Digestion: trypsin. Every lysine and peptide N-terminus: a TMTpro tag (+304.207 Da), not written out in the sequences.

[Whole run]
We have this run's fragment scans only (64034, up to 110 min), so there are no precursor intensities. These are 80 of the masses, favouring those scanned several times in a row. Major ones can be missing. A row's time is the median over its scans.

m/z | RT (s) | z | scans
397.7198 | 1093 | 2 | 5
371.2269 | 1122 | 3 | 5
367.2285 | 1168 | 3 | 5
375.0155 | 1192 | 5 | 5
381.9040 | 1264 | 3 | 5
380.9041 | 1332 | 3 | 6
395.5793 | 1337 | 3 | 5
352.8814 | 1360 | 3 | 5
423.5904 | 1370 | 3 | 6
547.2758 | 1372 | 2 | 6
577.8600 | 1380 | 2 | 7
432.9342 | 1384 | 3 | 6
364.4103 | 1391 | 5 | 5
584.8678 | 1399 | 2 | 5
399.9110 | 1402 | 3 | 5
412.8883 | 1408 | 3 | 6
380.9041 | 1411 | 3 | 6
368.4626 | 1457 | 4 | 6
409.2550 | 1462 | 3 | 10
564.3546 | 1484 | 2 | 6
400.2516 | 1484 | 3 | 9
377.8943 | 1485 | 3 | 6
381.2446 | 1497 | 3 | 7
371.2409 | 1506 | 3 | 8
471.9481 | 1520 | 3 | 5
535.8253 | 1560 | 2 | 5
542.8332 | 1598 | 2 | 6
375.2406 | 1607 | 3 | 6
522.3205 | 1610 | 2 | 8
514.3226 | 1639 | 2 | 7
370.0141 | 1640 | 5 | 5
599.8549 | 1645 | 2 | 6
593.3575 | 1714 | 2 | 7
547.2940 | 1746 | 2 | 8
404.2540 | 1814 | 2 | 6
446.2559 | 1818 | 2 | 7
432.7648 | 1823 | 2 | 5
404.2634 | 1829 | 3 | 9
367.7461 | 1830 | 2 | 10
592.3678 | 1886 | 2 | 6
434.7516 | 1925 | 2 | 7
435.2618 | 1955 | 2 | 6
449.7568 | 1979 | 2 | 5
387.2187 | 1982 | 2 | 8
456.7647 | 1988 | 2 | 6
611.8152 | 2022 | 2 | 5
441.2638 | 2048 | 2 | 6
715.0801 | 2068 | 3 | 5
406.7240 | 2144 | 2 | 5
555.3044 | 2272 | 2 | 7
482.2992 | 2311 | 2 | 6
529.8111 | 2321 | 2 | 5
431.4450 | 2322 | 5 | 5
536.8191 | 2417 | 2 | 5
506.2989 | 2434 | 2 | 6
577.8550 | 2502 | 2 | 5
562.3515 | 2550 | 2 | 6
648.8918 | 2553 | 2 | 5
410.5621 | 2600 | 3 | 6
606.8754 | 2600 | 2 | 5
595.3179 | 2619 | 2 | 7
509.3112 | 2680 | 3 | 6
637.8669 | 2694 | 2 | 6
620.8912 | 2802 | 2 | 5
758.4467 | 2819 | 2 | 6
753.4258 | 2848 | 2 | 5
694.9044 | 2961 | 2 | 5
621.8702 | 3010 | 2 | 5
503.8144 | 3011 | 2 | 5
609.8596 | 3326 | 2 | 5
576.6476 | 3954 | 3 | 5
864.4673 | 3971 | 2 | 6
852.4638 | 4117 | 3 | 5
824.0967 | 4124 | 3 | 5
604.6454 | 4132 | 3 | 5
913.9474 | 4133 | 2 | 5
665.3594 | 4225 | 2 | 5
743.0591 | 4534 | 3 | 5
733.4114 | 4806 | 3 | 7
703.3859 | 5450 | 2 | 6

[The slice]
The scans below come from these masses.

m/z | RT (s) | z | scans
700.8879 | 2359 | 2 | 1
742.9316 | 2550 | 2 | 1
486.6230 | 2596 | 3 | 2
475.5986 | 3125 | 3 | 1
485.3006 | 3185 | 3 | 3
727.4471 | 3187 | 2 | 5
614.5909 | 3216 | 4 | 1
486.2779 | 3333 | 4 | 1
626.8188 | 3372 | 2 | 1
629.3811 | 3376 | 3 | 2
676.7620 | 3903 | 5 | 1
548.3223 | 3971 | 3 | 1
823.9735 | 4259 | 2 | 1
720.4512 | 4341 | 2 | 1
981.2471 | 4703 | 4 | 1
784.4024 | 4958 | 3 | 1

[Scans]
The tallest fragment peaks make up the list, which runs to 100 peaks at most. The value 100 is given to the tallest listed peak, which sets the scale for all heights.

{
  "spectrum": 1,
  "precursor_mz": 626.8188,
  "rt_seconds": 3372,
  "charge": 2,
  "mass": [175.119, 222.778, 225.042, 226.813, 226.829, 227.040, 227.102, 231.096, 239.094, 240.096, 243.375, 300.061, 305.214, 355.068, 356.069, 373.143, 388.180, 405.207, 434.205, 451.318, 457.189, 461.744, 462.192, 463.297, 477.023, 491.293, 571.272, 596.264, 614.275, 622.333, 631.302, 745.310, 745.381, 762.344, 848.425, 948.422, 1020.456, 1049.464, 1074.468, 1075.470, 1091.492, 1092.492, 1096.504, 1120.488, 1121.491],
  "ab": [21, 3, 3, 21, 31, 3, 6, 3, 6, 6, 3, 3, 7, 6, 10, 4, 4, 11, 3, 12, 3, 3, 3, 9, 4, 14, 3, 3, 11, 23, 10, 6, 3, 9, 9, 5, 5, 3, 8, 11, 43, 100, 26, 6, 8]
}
Peaks accounted for:
175.119 y1
405.207 y3
631.302 y5
762.344 y6
491.293 b1
622.333 b2
848.425 b4
388.180 y3-NH3
614.275 y5-NH3
745.310 y6-NH3
463.297 a1
457.189 int PETE
305.214 cleaved tag
Suggested sequence: WMPETER - high, 95%

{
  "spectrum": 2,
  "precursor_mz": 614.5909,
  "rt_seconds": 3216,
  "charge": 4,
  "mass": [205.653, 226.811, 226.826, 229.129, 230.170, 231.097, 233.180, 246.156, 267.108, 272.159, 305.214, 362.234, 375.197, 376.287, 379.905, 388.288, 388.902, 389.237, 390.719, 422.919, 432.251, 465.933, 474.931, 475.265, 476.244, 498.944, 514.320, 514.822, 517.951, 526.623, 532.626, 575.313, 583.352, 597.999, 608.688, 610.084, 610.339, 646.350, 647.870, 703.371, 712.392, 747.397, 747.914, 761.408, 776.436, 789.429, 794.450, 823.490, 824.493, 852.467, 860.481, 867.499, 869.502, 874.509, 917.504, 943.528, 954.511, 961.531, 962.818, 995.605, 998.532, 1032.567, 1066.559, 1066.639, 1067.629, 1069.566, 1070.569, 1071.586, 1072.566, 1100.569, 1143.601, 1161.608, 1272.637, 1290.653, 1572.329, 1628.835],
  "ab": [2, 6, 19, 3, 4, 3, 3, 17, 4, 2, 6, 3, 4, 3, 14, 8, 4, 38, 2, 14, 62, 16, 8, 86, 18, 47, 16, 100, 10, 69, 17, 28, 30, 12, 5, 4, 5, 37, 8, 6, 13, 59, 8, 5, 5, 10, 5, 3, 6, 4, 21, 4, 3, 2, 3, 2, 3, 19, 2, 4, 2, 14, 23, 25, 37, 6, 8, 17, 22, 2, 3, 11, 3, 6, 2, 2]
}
Peaks accounted for:
246.156 y2
375.197 y3
476.244 y4
575.313 y5
646.350 y6
747.397 y7
860.481 y8
961.531 y9
1032.567 y10
1161.608 y11
1290.653 y12
362.234 b1
514.822 b4++
583.352 b5++
389.237 b5+++
647.870 b6++
432.251 b6+++
712.392 b7++
475.265 b7+++
747.914 b8++
498.944 b8+++
532.626 b9+++
229.129 y2-NH3
1143.601 y11-H2O
1272.637 y12-H2O
789.429 b9-H2O++
610.084 p-H2O++++
610.339 p-NH3++++
231.097 int TE
267.108 int HE
272.159 int TAV
305.214 cleaved tag
Suggested sequence: GYAKHEEATLTAVTEAR - very high, 99%

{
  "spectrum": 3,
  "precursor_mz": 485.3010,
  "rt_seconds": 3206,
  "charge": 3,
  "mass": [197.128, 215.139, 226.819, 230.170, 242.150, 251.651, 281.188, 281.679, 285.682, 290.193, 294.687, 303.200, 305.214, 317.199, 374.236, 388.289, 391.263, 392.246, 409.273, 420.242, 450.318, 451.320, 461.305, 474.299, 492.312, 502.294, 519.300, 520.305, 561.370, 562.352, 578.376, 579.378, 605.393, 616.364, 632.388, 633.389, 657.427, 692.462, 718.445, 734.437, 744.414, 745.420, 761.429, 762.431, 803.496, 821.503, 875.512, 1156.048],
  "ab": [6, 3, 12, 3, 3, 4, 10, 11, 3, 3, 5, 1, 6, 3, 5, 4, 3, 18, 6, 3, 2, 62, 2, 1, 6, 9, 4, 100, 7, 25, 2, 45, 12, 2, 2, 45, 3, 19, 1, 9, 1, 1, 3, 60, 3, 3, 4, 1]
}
Peaks accounted for:
451.320 y1
579.378 y2
290.193 y2++
692.462 y3
821.503 y4
392.246 b1
520.305 b2
633.389 b3
762.431 b4
875.512 b5
561.370 y2-H2O
562.352 y2-NH3
281.679 y2-NH3++
803.496 y4-H2O
502.294 b2-H2O
616.364 b3-NH3
744.414 b4-H2O
492.312 a2
605.393 a3
734.437 a4
242.150 int QI
305.214 cleaved tag
Suggested sequence: SQIEIQK - very high, 99%

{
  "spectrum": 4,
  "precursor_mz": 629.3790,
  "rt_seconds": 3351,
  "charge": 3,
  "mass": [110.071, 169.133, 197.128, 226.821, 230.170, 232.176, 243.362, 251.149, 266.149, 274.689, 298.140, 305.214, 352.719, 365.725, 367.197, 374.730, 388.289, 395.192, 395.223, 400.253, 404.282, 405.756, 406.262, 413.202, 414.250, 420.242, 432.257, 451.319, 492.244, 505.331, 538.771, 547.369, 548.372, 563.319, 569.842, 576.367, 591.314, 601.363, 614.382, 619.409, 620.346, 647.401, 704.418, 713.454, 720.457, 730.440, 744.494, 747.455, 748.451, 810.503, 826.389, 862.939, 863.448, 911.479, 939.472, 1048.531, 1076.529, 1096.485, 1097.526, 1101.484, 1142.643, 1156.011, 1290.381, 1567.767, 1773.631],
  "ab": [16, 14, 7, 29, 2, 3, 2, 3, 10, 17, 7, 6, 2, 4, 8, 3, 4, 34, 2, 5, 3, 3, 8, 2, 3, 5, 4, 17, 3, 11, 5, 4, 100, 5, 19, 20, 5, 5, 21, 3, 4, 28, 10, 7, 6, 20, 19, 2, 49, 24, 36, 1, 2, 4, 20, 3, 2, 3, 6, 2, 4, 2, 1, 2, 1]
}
Peaks accounted for:
451.319 y1
548.372 y2
274.689 y2++
744.494 y4
569.842 y8++
406.262 b1
505.331 b2
576.367 b3
647.401 b4
748.451 b5
1142.643 b9
730.440 b5-H2O
619.409 a4
720.457 a5
169.133 int PV-CO
197.128 int PV
266.149 int PPA
298.140 int PAE
367.197 int ATPP
395.192 int PPAE
492.244 int PPAEP
591.314 int PPAEPV
305.214 cleaved tag
Suggested sequence: TVAATPPAEPVPK - very high, 99%
Apparently also in the isolation window: DQYDLHPVYK, charge 3, m/z 629.35; its peaks: y2 614.382, y3 713.454, y4 810.503, b4 826.389, b5 939.472, b6 1076.529

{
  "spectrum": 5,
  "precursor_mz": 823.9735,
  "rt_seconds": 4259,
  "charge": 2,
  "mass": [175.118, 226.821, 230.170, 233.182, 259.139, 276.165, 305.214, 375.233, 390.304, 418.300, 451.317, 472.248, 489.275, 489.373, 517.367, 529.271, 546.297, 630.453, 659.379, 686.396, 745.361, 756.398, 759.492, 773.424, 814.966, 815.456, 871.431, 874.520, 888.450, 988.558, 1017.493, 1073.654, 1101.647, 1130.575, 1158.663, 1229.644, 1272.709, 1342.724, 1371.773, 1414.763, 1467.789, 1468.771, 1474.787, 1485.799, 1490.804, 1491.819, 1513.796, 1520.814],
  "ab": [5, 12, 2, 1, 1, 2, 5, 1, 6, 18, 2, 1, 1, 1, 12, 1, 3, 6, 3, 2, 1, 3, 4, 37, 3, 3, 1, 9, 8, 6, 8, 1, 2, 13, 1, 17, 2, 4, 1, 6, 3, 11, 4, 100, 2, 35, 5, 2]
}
Peaks accounted for:
175.118 y1
276.165 y2
375.233 y3
489.275 y4
546.297 y5
659.379 y6
773.424 y7
888.450 y8
1017.493 y9
1130.575 y10
1229.644 y11
418.300 b1
517.367 b2
630.453 b3
759.492 b4
874.520 b5
988.558 b6
1101.647 b7
1158.663 b8
1272.709 b9
1371.773 b10
259.139 y2-NH3
472.248 y4-NH3
529.271 y5-NH3
756.398 y7-NH3
871.431 y8-NH3
390.304 a1
489.373 a2
1073.654 a7
814.966 p-H2O++
815.456 p-NH3++
305.214 cleaved tag
Suggested sequence: LVIEDNLGNVTR - very high, 99%

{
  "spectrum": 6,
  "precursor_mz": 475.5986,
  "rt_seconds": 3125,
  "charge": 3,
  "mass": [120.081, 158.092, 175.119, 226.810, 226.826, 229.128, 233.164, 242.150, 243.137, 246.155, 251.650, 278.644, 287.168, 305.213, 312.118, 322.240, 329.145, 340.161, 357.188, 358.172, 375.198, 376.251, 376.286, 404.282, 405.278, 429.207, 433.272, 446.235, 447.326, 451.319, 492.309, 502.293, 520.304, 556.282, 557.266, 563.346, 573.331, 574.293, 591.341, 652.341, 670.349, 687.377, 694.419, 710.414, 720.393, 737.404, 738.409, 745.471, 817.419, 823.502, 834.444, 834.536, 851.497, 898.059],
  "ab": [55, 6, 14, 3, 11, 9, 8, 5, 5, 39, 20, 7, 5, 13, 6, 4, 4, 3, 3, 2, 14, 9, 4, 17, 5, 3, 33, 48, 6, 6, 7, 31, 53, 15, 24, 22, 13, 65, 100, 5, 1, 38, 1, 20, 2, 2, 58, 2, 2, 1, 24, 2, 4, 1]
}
Peaks accounted for:
175.119 y1
246.155 y2
375.198 y3
446.235 y4
574.293 y5
687.377 y6
834.444 y7
433.272 b1
520.304 b2
591.341 b3
738.409 b4
851.497 b5
158.092 y1-NH3
229.128 y2-NH3
357.188 y3-H2O
358.172 y3-NH3
429.207 y4-NH3
556.282 y5-H2O
557.266 y5-NH3
278.644 y5-H2O++
670.349 y6-NH3
817.419 y7-NH3
502.293 b2-H2O
573.331 b3-H2O
720.393 b4-H2O
405.278 a1
492.309 a2
563.346 a3
710.414 a4
823.502 a5
242.150 int LQ
329.145 int QAE
120.081 immonium F
305.213 cleaved tag
Suggested sequence: QSAFLQAEAR - very high, 99%

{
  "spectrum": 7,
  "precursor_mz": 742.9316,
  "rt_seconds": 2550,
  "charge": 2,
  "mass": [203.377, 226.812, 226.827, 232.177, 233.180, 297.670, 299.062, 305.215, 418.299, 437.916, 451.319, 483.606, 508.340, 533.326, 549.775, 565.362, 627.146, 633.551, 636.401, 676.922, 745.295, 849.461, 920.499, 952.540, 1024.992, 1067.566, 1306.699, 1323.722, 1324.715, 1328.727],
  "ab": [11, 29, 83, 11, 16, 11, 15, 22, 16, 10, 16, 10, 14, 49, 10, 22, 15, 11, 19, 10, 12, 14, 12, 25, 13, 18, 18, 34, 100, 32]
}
Peaks accounted for:
451.319 y1
508.340 y2
565.362 y3
636.401 y4
952.540 y7
1067.566 y8
418.299 b1
533.326 b2
849.461 b5
920.499 b6
305.215 cleaved tag
Suggested sequence: IDSQTAGGK - very high, 99%

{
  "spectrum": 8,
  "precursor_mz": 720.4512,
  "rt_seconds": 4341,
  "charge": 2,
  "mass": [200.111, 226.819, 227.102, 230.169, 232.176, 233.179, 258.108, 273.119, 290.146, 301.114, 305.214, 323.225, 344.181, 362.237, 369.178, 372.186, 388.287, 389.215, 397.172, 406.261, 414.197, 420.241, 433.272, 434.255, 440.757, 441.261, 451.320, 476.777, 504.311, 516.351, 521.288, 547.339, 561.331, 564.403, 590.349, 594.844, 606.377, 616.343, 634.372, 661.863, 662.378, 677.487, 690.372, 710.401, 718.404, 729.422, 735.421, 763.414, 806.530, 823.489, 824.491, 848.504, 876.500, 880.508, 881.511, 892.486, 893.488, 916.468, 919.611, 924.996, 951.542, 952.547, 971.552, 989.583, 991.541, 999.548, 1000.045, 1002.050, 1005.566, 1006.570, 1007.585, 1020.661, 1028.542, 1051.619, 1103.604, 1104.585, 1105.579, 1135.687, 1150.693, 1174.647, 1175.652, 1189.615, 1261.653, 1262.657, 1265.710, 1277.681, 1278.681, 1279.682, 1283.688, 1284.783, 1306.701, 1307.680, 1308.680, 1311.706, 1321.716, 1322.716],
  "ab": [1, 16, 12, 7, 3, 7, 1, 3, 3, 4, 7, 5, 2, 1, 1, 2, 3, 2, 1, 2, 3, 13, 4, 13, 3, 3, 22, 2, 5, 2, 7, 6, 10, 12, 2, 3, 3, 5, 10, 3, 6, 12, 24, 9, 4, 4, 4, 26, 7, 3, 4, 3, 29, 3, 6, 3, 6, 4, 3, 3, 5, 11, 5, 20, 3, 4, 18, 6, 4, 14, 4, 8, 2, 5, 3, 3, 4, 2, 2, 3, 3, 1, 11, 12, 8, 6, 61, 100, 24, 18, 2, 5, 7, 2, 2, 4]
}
Peaks accounted for:
451.320 y1
564.403 y2
677.487 y3
806.530 y4
919.611 y5
1020.661 y6
420.241 b1
521.288 b2
634.372 b3
763.414 b4
876.500 b5
989.583 b6
606.377 a3
735.421 a4
848.504 a5
344.181 int TLE
305.214 cleaved tag
Suggested sequence: DTLELIK - low, 50%; or DTIEILK - low, 50%
Apparently also in the isolation window: ELYLGAVVDR, charge 2, m/z 719.91; its peaks: y2 290.146, y3 389.215, b2 547.339, y6 616.343, b3 710.401, y7 729.422, b4 823.489, b5 880.508, y8 892.486, b6 951.542, y9 1005.566

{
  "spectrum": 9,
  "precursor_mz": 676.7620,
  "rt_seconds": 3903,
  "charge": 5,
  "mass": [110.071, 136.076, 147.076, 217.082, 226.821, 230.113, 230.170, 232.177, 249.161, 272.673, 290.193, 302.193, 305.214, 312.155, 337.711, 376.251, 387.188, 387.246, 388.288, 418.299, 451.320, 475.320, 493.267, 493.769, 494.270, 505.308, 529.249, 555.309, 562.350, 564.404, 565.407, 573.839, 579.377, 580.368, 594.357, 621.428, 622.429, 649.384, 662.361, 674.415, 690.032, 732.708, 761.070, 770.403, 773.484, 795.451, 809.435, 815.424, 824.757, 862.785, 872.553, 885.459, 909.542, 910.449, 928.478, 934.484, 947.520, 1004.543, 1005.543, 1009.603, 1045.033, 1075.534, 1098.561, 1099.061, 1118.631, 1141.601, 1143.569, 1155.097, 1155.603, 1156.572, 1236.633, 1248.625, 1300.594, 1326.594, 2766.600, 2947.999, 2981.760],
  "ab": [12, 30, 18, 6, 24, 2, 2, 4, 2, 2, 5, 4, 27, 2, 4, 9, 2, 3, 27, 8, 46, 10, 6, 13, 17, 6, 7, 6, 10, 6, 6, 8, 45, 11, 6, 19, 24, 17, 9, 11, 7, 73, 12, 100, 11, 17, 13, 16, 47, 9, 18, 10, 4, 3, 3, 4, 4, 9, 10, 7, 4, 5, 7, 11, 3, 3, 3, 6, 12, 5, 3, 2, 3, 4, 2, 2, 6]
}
Peaks accounted for:
147.076 y1
579.377 y2
290.193 y2++
795.451 y4
376.251 b1
475.320 b2
674.415 b4
773.484 b5
872.553 b6
1009.603 b7
505.308 b7++
573.839 b8++
1098.561 b17++
732.708 b17+++
1155.097 b18++
770.403 b18+++
1236.633 b19++
824.757 b19+++
934.484 b22+++
562.350 y2-NH3
217.082 int SE
649.384 int SEK
110.071 immonium H
136.076 immonium Y
305.214 cleaved tag
1099.061 b17++ isotope
1155.603 b18++ isotope
Suggested sequence: AVQAVVHHNETADRAYELYLSEKQ - very high, 99%

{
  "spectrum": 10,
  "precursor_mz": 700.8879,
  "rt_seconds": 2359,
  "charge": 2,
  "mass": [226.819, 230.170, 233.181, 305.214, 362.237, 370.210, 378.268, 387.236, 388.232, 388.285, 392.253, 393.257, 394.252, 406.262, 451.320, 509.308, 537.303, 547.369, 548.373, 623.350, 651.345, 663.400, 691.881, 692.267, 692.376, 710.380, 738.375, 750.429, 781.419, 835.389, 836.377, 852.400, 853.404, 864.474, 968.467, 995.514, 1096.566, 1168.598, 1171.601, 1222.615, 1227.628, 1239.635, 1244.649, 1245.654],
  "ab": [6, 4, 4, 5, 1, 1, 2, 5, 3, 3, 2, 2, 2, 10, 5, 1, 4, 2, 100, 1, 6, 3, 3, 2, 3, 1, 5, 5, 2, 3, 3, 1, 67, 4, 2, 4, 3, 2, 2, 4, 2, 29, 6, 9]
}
Peaks accounted for:
451.320 y1
548.373 y2
663.400 y3
750.429 y4
864.474 y5
995.514 y6
406.262 b1
537.303 b2
651.345 b3
738.375 b4
853.404 b5
835.389 b5-H2O
836.377 b5-NH3
378.268 a1
509.308 a2
623.350 a3
710.380 a4
691.881 p-H2O++
692.376 p-NH3++
305.214 cleaved tag
Suggested sequence: TMNSDPK - very high, 99%

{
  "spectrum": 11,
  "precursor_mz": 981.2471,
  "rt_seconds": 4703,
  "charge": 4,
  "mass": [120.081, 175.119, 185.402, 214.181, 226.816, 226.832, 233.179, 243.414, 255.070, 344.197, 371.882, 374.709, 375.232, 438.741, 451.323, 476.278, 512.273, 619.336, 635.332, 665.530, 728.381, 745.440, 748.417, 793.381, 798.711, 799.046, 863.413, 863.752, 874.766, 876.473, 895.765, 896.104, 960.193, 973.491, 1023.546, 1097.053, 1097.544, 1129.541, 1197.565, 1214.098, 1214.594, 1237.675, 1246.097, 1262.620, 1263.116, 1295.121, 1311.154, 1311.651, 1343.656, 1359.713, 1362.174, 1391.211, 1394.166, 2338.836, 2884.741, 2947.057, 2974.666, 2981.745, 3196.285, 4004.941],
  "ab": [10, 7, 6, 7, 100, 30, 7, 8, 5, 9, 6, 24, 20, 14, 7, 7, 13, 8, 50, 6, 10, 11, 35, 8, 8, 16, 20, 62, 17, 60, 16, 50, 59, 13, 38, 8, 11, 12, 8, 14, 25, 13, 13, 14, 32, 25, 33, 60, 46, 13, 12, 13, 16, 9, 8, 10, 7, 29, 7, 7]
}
Peaks accounted for:
175.119 y1
375.232 y3
973.491 y9
1197.565 y20++
798.711 y20+++
1246.097 y21++
863.413 y22+++
895.765 y23+++
635.332 b3
748.417 b4
876.473 b5
1023.546 b6
1237.675 b8
1214.098 y21-CH4SO++
120.081 immonium F
799.046 y20+++ isotope
896.104 y23+++ isotope
1214.594 y21-CH4SO++ isotope
Suggested sequence: NSEIQFLTPPPHSYYEM(+15.99)IPERVPGVTEDISR - high, 90%

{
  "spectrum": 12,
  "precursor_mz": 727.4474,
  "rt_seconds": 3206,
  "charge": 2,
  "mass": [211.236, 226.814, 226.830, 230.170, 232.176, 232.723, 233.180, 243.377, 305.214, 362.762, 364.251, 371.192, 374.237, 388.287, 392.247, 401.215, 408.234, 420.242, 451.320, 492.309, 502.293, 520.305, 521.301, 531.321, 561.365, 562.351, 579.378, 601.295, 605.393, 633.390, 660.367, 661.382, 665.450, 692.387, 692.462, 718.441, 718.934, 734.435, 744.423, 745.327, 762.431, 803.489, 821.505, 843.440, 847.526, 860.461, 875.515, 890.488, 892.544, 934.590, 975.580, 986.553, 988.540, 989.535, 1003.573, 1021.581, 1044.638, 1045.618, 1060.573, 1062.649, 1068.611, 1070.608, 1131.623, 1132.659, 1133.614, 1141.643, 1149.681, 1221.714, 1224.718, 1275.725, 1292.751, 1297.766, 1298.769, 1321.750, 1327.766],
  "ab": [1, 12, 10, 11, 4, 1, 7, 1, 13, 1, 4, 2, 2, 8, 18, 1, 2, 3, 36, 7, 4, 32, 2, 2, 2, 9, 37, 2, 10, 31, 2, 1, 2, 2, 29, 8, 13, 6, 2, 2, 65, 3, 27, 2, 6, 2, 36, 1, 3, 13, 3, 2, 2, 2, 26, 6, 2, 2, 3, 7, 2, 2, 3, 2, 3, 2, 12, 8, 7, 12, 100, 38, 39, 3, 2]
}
Same neutral mass as scan 3, at another charge and at about the same time. Shared peaks include that scan's b2, b3, b4, b5, y1, y2, y3 and y4.
Peaks accounted for:
451.320 y1
579.378 y2
692.462 y3
821.505 y4
934.590 y5
1062.649 y6
392.247 b1
520.305 b2
633.390 b3
762.431 b4
875.515 b5
1003.573 b6
561.365 y2-H2O
562.351 y2-NH3
803.489 y4-H2O
1044.638 y6-H2O
1045.618 y6-NH3
502.293 b2-H2O
744.423 b4-H2O
986.553 b6-NH3
364.251 a1
492.309 a2
605.393 a3
734.435 a4
847.526 a5
975.580 a6
718.441 p-H2O++
718.934 p-NH3++
371.192 int QIE
305.214 cleaved tag
Suggested sequence: SQIEIQK - very high, 99%

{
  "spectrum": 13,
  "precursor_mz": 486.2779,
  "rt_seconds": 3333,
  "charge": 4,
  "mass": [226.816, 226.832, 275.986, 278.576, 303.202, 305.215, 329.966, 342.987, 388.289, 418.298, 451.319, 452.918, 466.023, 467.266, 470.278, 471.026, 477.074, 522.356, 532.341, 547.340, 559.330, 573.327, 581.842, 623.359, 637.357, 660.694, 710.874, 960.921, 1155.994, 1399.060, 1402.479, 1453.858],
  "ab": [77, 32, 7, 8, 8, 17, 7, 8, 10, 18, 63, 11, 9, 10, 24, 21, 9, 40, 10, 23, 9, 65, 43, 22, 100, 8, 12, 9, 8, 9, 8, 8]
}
Peaks accounted for:
451.319 y1
522.356 y2
418.298 b1
547.340 b2
573.327 b7++
637.357 b8++
710.874 b9++
470.278 p-CH4SO++++
305.215 cleaved tag
Suggested sequence: LEALREEQM(+15.99)AK - very high, 99%

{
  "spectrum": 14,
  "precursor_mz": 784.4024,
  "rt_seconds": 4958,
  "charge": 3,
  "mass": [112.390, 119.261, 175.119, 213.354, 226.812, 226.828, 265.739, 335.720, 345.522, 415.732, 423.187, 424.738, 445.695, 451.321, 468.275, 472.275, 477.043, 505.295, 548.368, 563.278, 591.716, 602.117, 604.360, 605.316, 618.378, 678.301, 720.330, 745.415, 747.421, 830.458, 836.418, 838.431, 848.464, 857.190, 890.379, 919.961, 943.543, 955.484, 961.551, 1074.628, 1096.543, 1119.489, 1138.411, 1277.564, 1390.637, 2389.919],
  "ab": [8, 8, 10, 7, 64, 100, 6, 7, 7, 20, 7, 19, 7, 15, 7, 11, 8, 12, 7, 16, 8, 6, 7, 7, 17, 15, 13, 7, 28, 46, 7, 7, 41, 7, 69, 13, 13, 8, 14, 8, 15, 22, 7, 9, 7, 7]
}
Peaks accounted for:
175.119 y1
563.278 y5
678.301 y6
890.379 y8
445.695 y8++
1119.489 y10
1277.564 y12
1390.637 y13
505.295 b2
618.378 b3
747.421 b4
848.464 b5
961.551 b6
1074.628 b7
830.458 b5-H2O
943.543 b6-H2O
Suggested sequence: EALETILSATQPDDSDSVR - very high, 99%

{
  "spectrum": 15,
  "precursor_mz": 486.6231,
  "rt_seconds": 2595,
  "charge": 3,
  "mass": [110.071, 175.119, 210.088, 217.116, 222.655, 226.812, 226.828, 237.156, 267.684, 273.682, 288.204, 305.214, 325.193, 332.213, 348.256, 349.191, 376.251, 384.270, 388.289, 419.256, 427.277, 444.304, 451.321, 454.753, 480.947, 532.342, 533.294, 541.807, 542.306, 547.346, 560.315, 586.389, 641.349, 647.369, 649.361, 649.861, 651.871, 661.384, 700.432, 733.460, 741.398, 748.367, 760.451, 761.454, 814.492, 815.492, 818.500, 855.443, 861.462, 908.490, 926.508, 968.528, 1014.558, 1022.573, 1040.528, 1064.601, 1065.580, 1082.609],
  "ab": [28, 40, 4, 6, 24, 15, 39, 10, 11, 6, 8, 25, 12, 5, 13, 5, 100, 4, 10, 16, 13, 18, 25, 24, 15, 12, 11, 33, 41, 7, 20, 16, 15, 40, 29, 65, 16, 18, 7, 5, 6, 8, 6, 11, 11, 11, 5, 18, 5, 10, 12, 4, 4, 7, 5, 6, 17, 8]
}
Peaks accounted for:
175.119 y1
444.304 y3
222.655 y3++
1082.609 y9
541.807 y9++
376.251 b1
586.389 b3
700.432 b4
1014.558 b7
427.277 y3-NH3
542.306 y4-NH3
741.398 y6-NH3
855.443 y7-NH3
968.528 y8-NH3
1064.601 y9-H2O
1065.580 y9-NH3
533.294 y9-NH3++
348.256 a1
480.947 p-NH3+++
305.214 cleaved tag
Suggested sequence: APLNQADLRR - low, 55%; or other - low, 45%

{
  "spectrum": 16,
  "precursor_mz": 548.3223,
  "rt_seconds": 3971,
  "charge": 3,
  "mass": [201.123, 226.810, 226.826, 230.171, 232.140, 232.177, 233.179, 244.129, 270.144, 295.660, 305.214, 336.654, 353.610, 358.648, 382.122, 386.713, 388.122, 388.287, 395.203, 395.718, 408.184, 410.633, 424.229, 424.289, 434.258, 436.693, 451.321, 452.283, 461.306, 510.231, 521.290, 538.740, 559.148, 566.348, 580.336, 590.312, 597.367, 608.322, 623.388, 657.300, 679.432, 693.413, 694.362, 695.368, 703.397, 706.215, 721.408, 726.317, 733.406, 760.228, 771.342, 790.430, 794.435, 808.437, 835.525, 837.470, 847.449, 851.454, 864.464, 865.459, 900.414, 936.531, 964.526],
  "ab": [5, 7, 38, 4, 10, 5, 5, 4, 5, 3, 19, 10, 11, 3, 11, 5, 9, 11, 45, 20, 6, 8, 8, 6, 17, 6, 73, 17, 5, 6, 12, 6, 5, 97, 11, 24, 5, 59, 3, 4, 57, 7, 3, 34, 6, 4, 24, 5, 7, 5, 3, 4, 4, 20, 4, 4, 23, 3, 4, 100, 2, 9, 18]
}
Peaks accounted for:
451.321 y1
566.348 y2
679.432 y3
835.525 y5
434.258 b1
521.290 b2
608.322 b3
721.408 b4
808.437 b5
865.459 b6
964.526 b7
590.312 b3-H2O
703.397 b4-H2O
790.430 b5-H2O
847.449 b6-H2O
693.413 a4
837.470 a6
936.531 a7
201.123 int SL
244.129 int SGV
305.214 cleaved tag
Suggested sequence: ESSLSGVLDK - very high, 99%

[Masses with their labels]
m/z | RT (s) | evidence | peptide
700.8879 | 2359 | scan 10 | TMNSDPK
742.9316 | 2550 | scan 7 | IDSQTAGGK
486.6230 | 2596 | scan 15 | APLNQADLRR (uncertain)
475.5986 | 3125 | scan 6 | QSAFLQAEAR
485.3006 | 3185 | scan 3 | SQIEIQK
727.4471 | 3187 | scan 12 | SQIEIQK
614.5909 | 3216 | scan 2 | GYAKHEEATLTAVTEAR
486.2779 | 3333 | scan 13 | LEALREEQM(+15.99)AK
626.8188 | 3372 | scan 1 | WMPETER
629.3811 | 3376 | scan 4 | TVAATPPAEPVPK
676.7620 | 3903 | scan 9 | AVQAVVHHNETADRAYELYLSEKQ
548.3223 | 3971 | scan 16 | ESSLSGVLDK
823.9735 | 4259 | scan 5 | LVIEDNLGNVTR
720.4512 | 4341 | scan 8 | DTLELIK (I or L uncertain)
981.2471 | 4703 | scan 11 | NSEIQFLTPPPHSYYEM(+15.99)IPERVPGVTEDISR
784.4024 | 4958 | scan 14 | EALETILSATQPDDSDSVR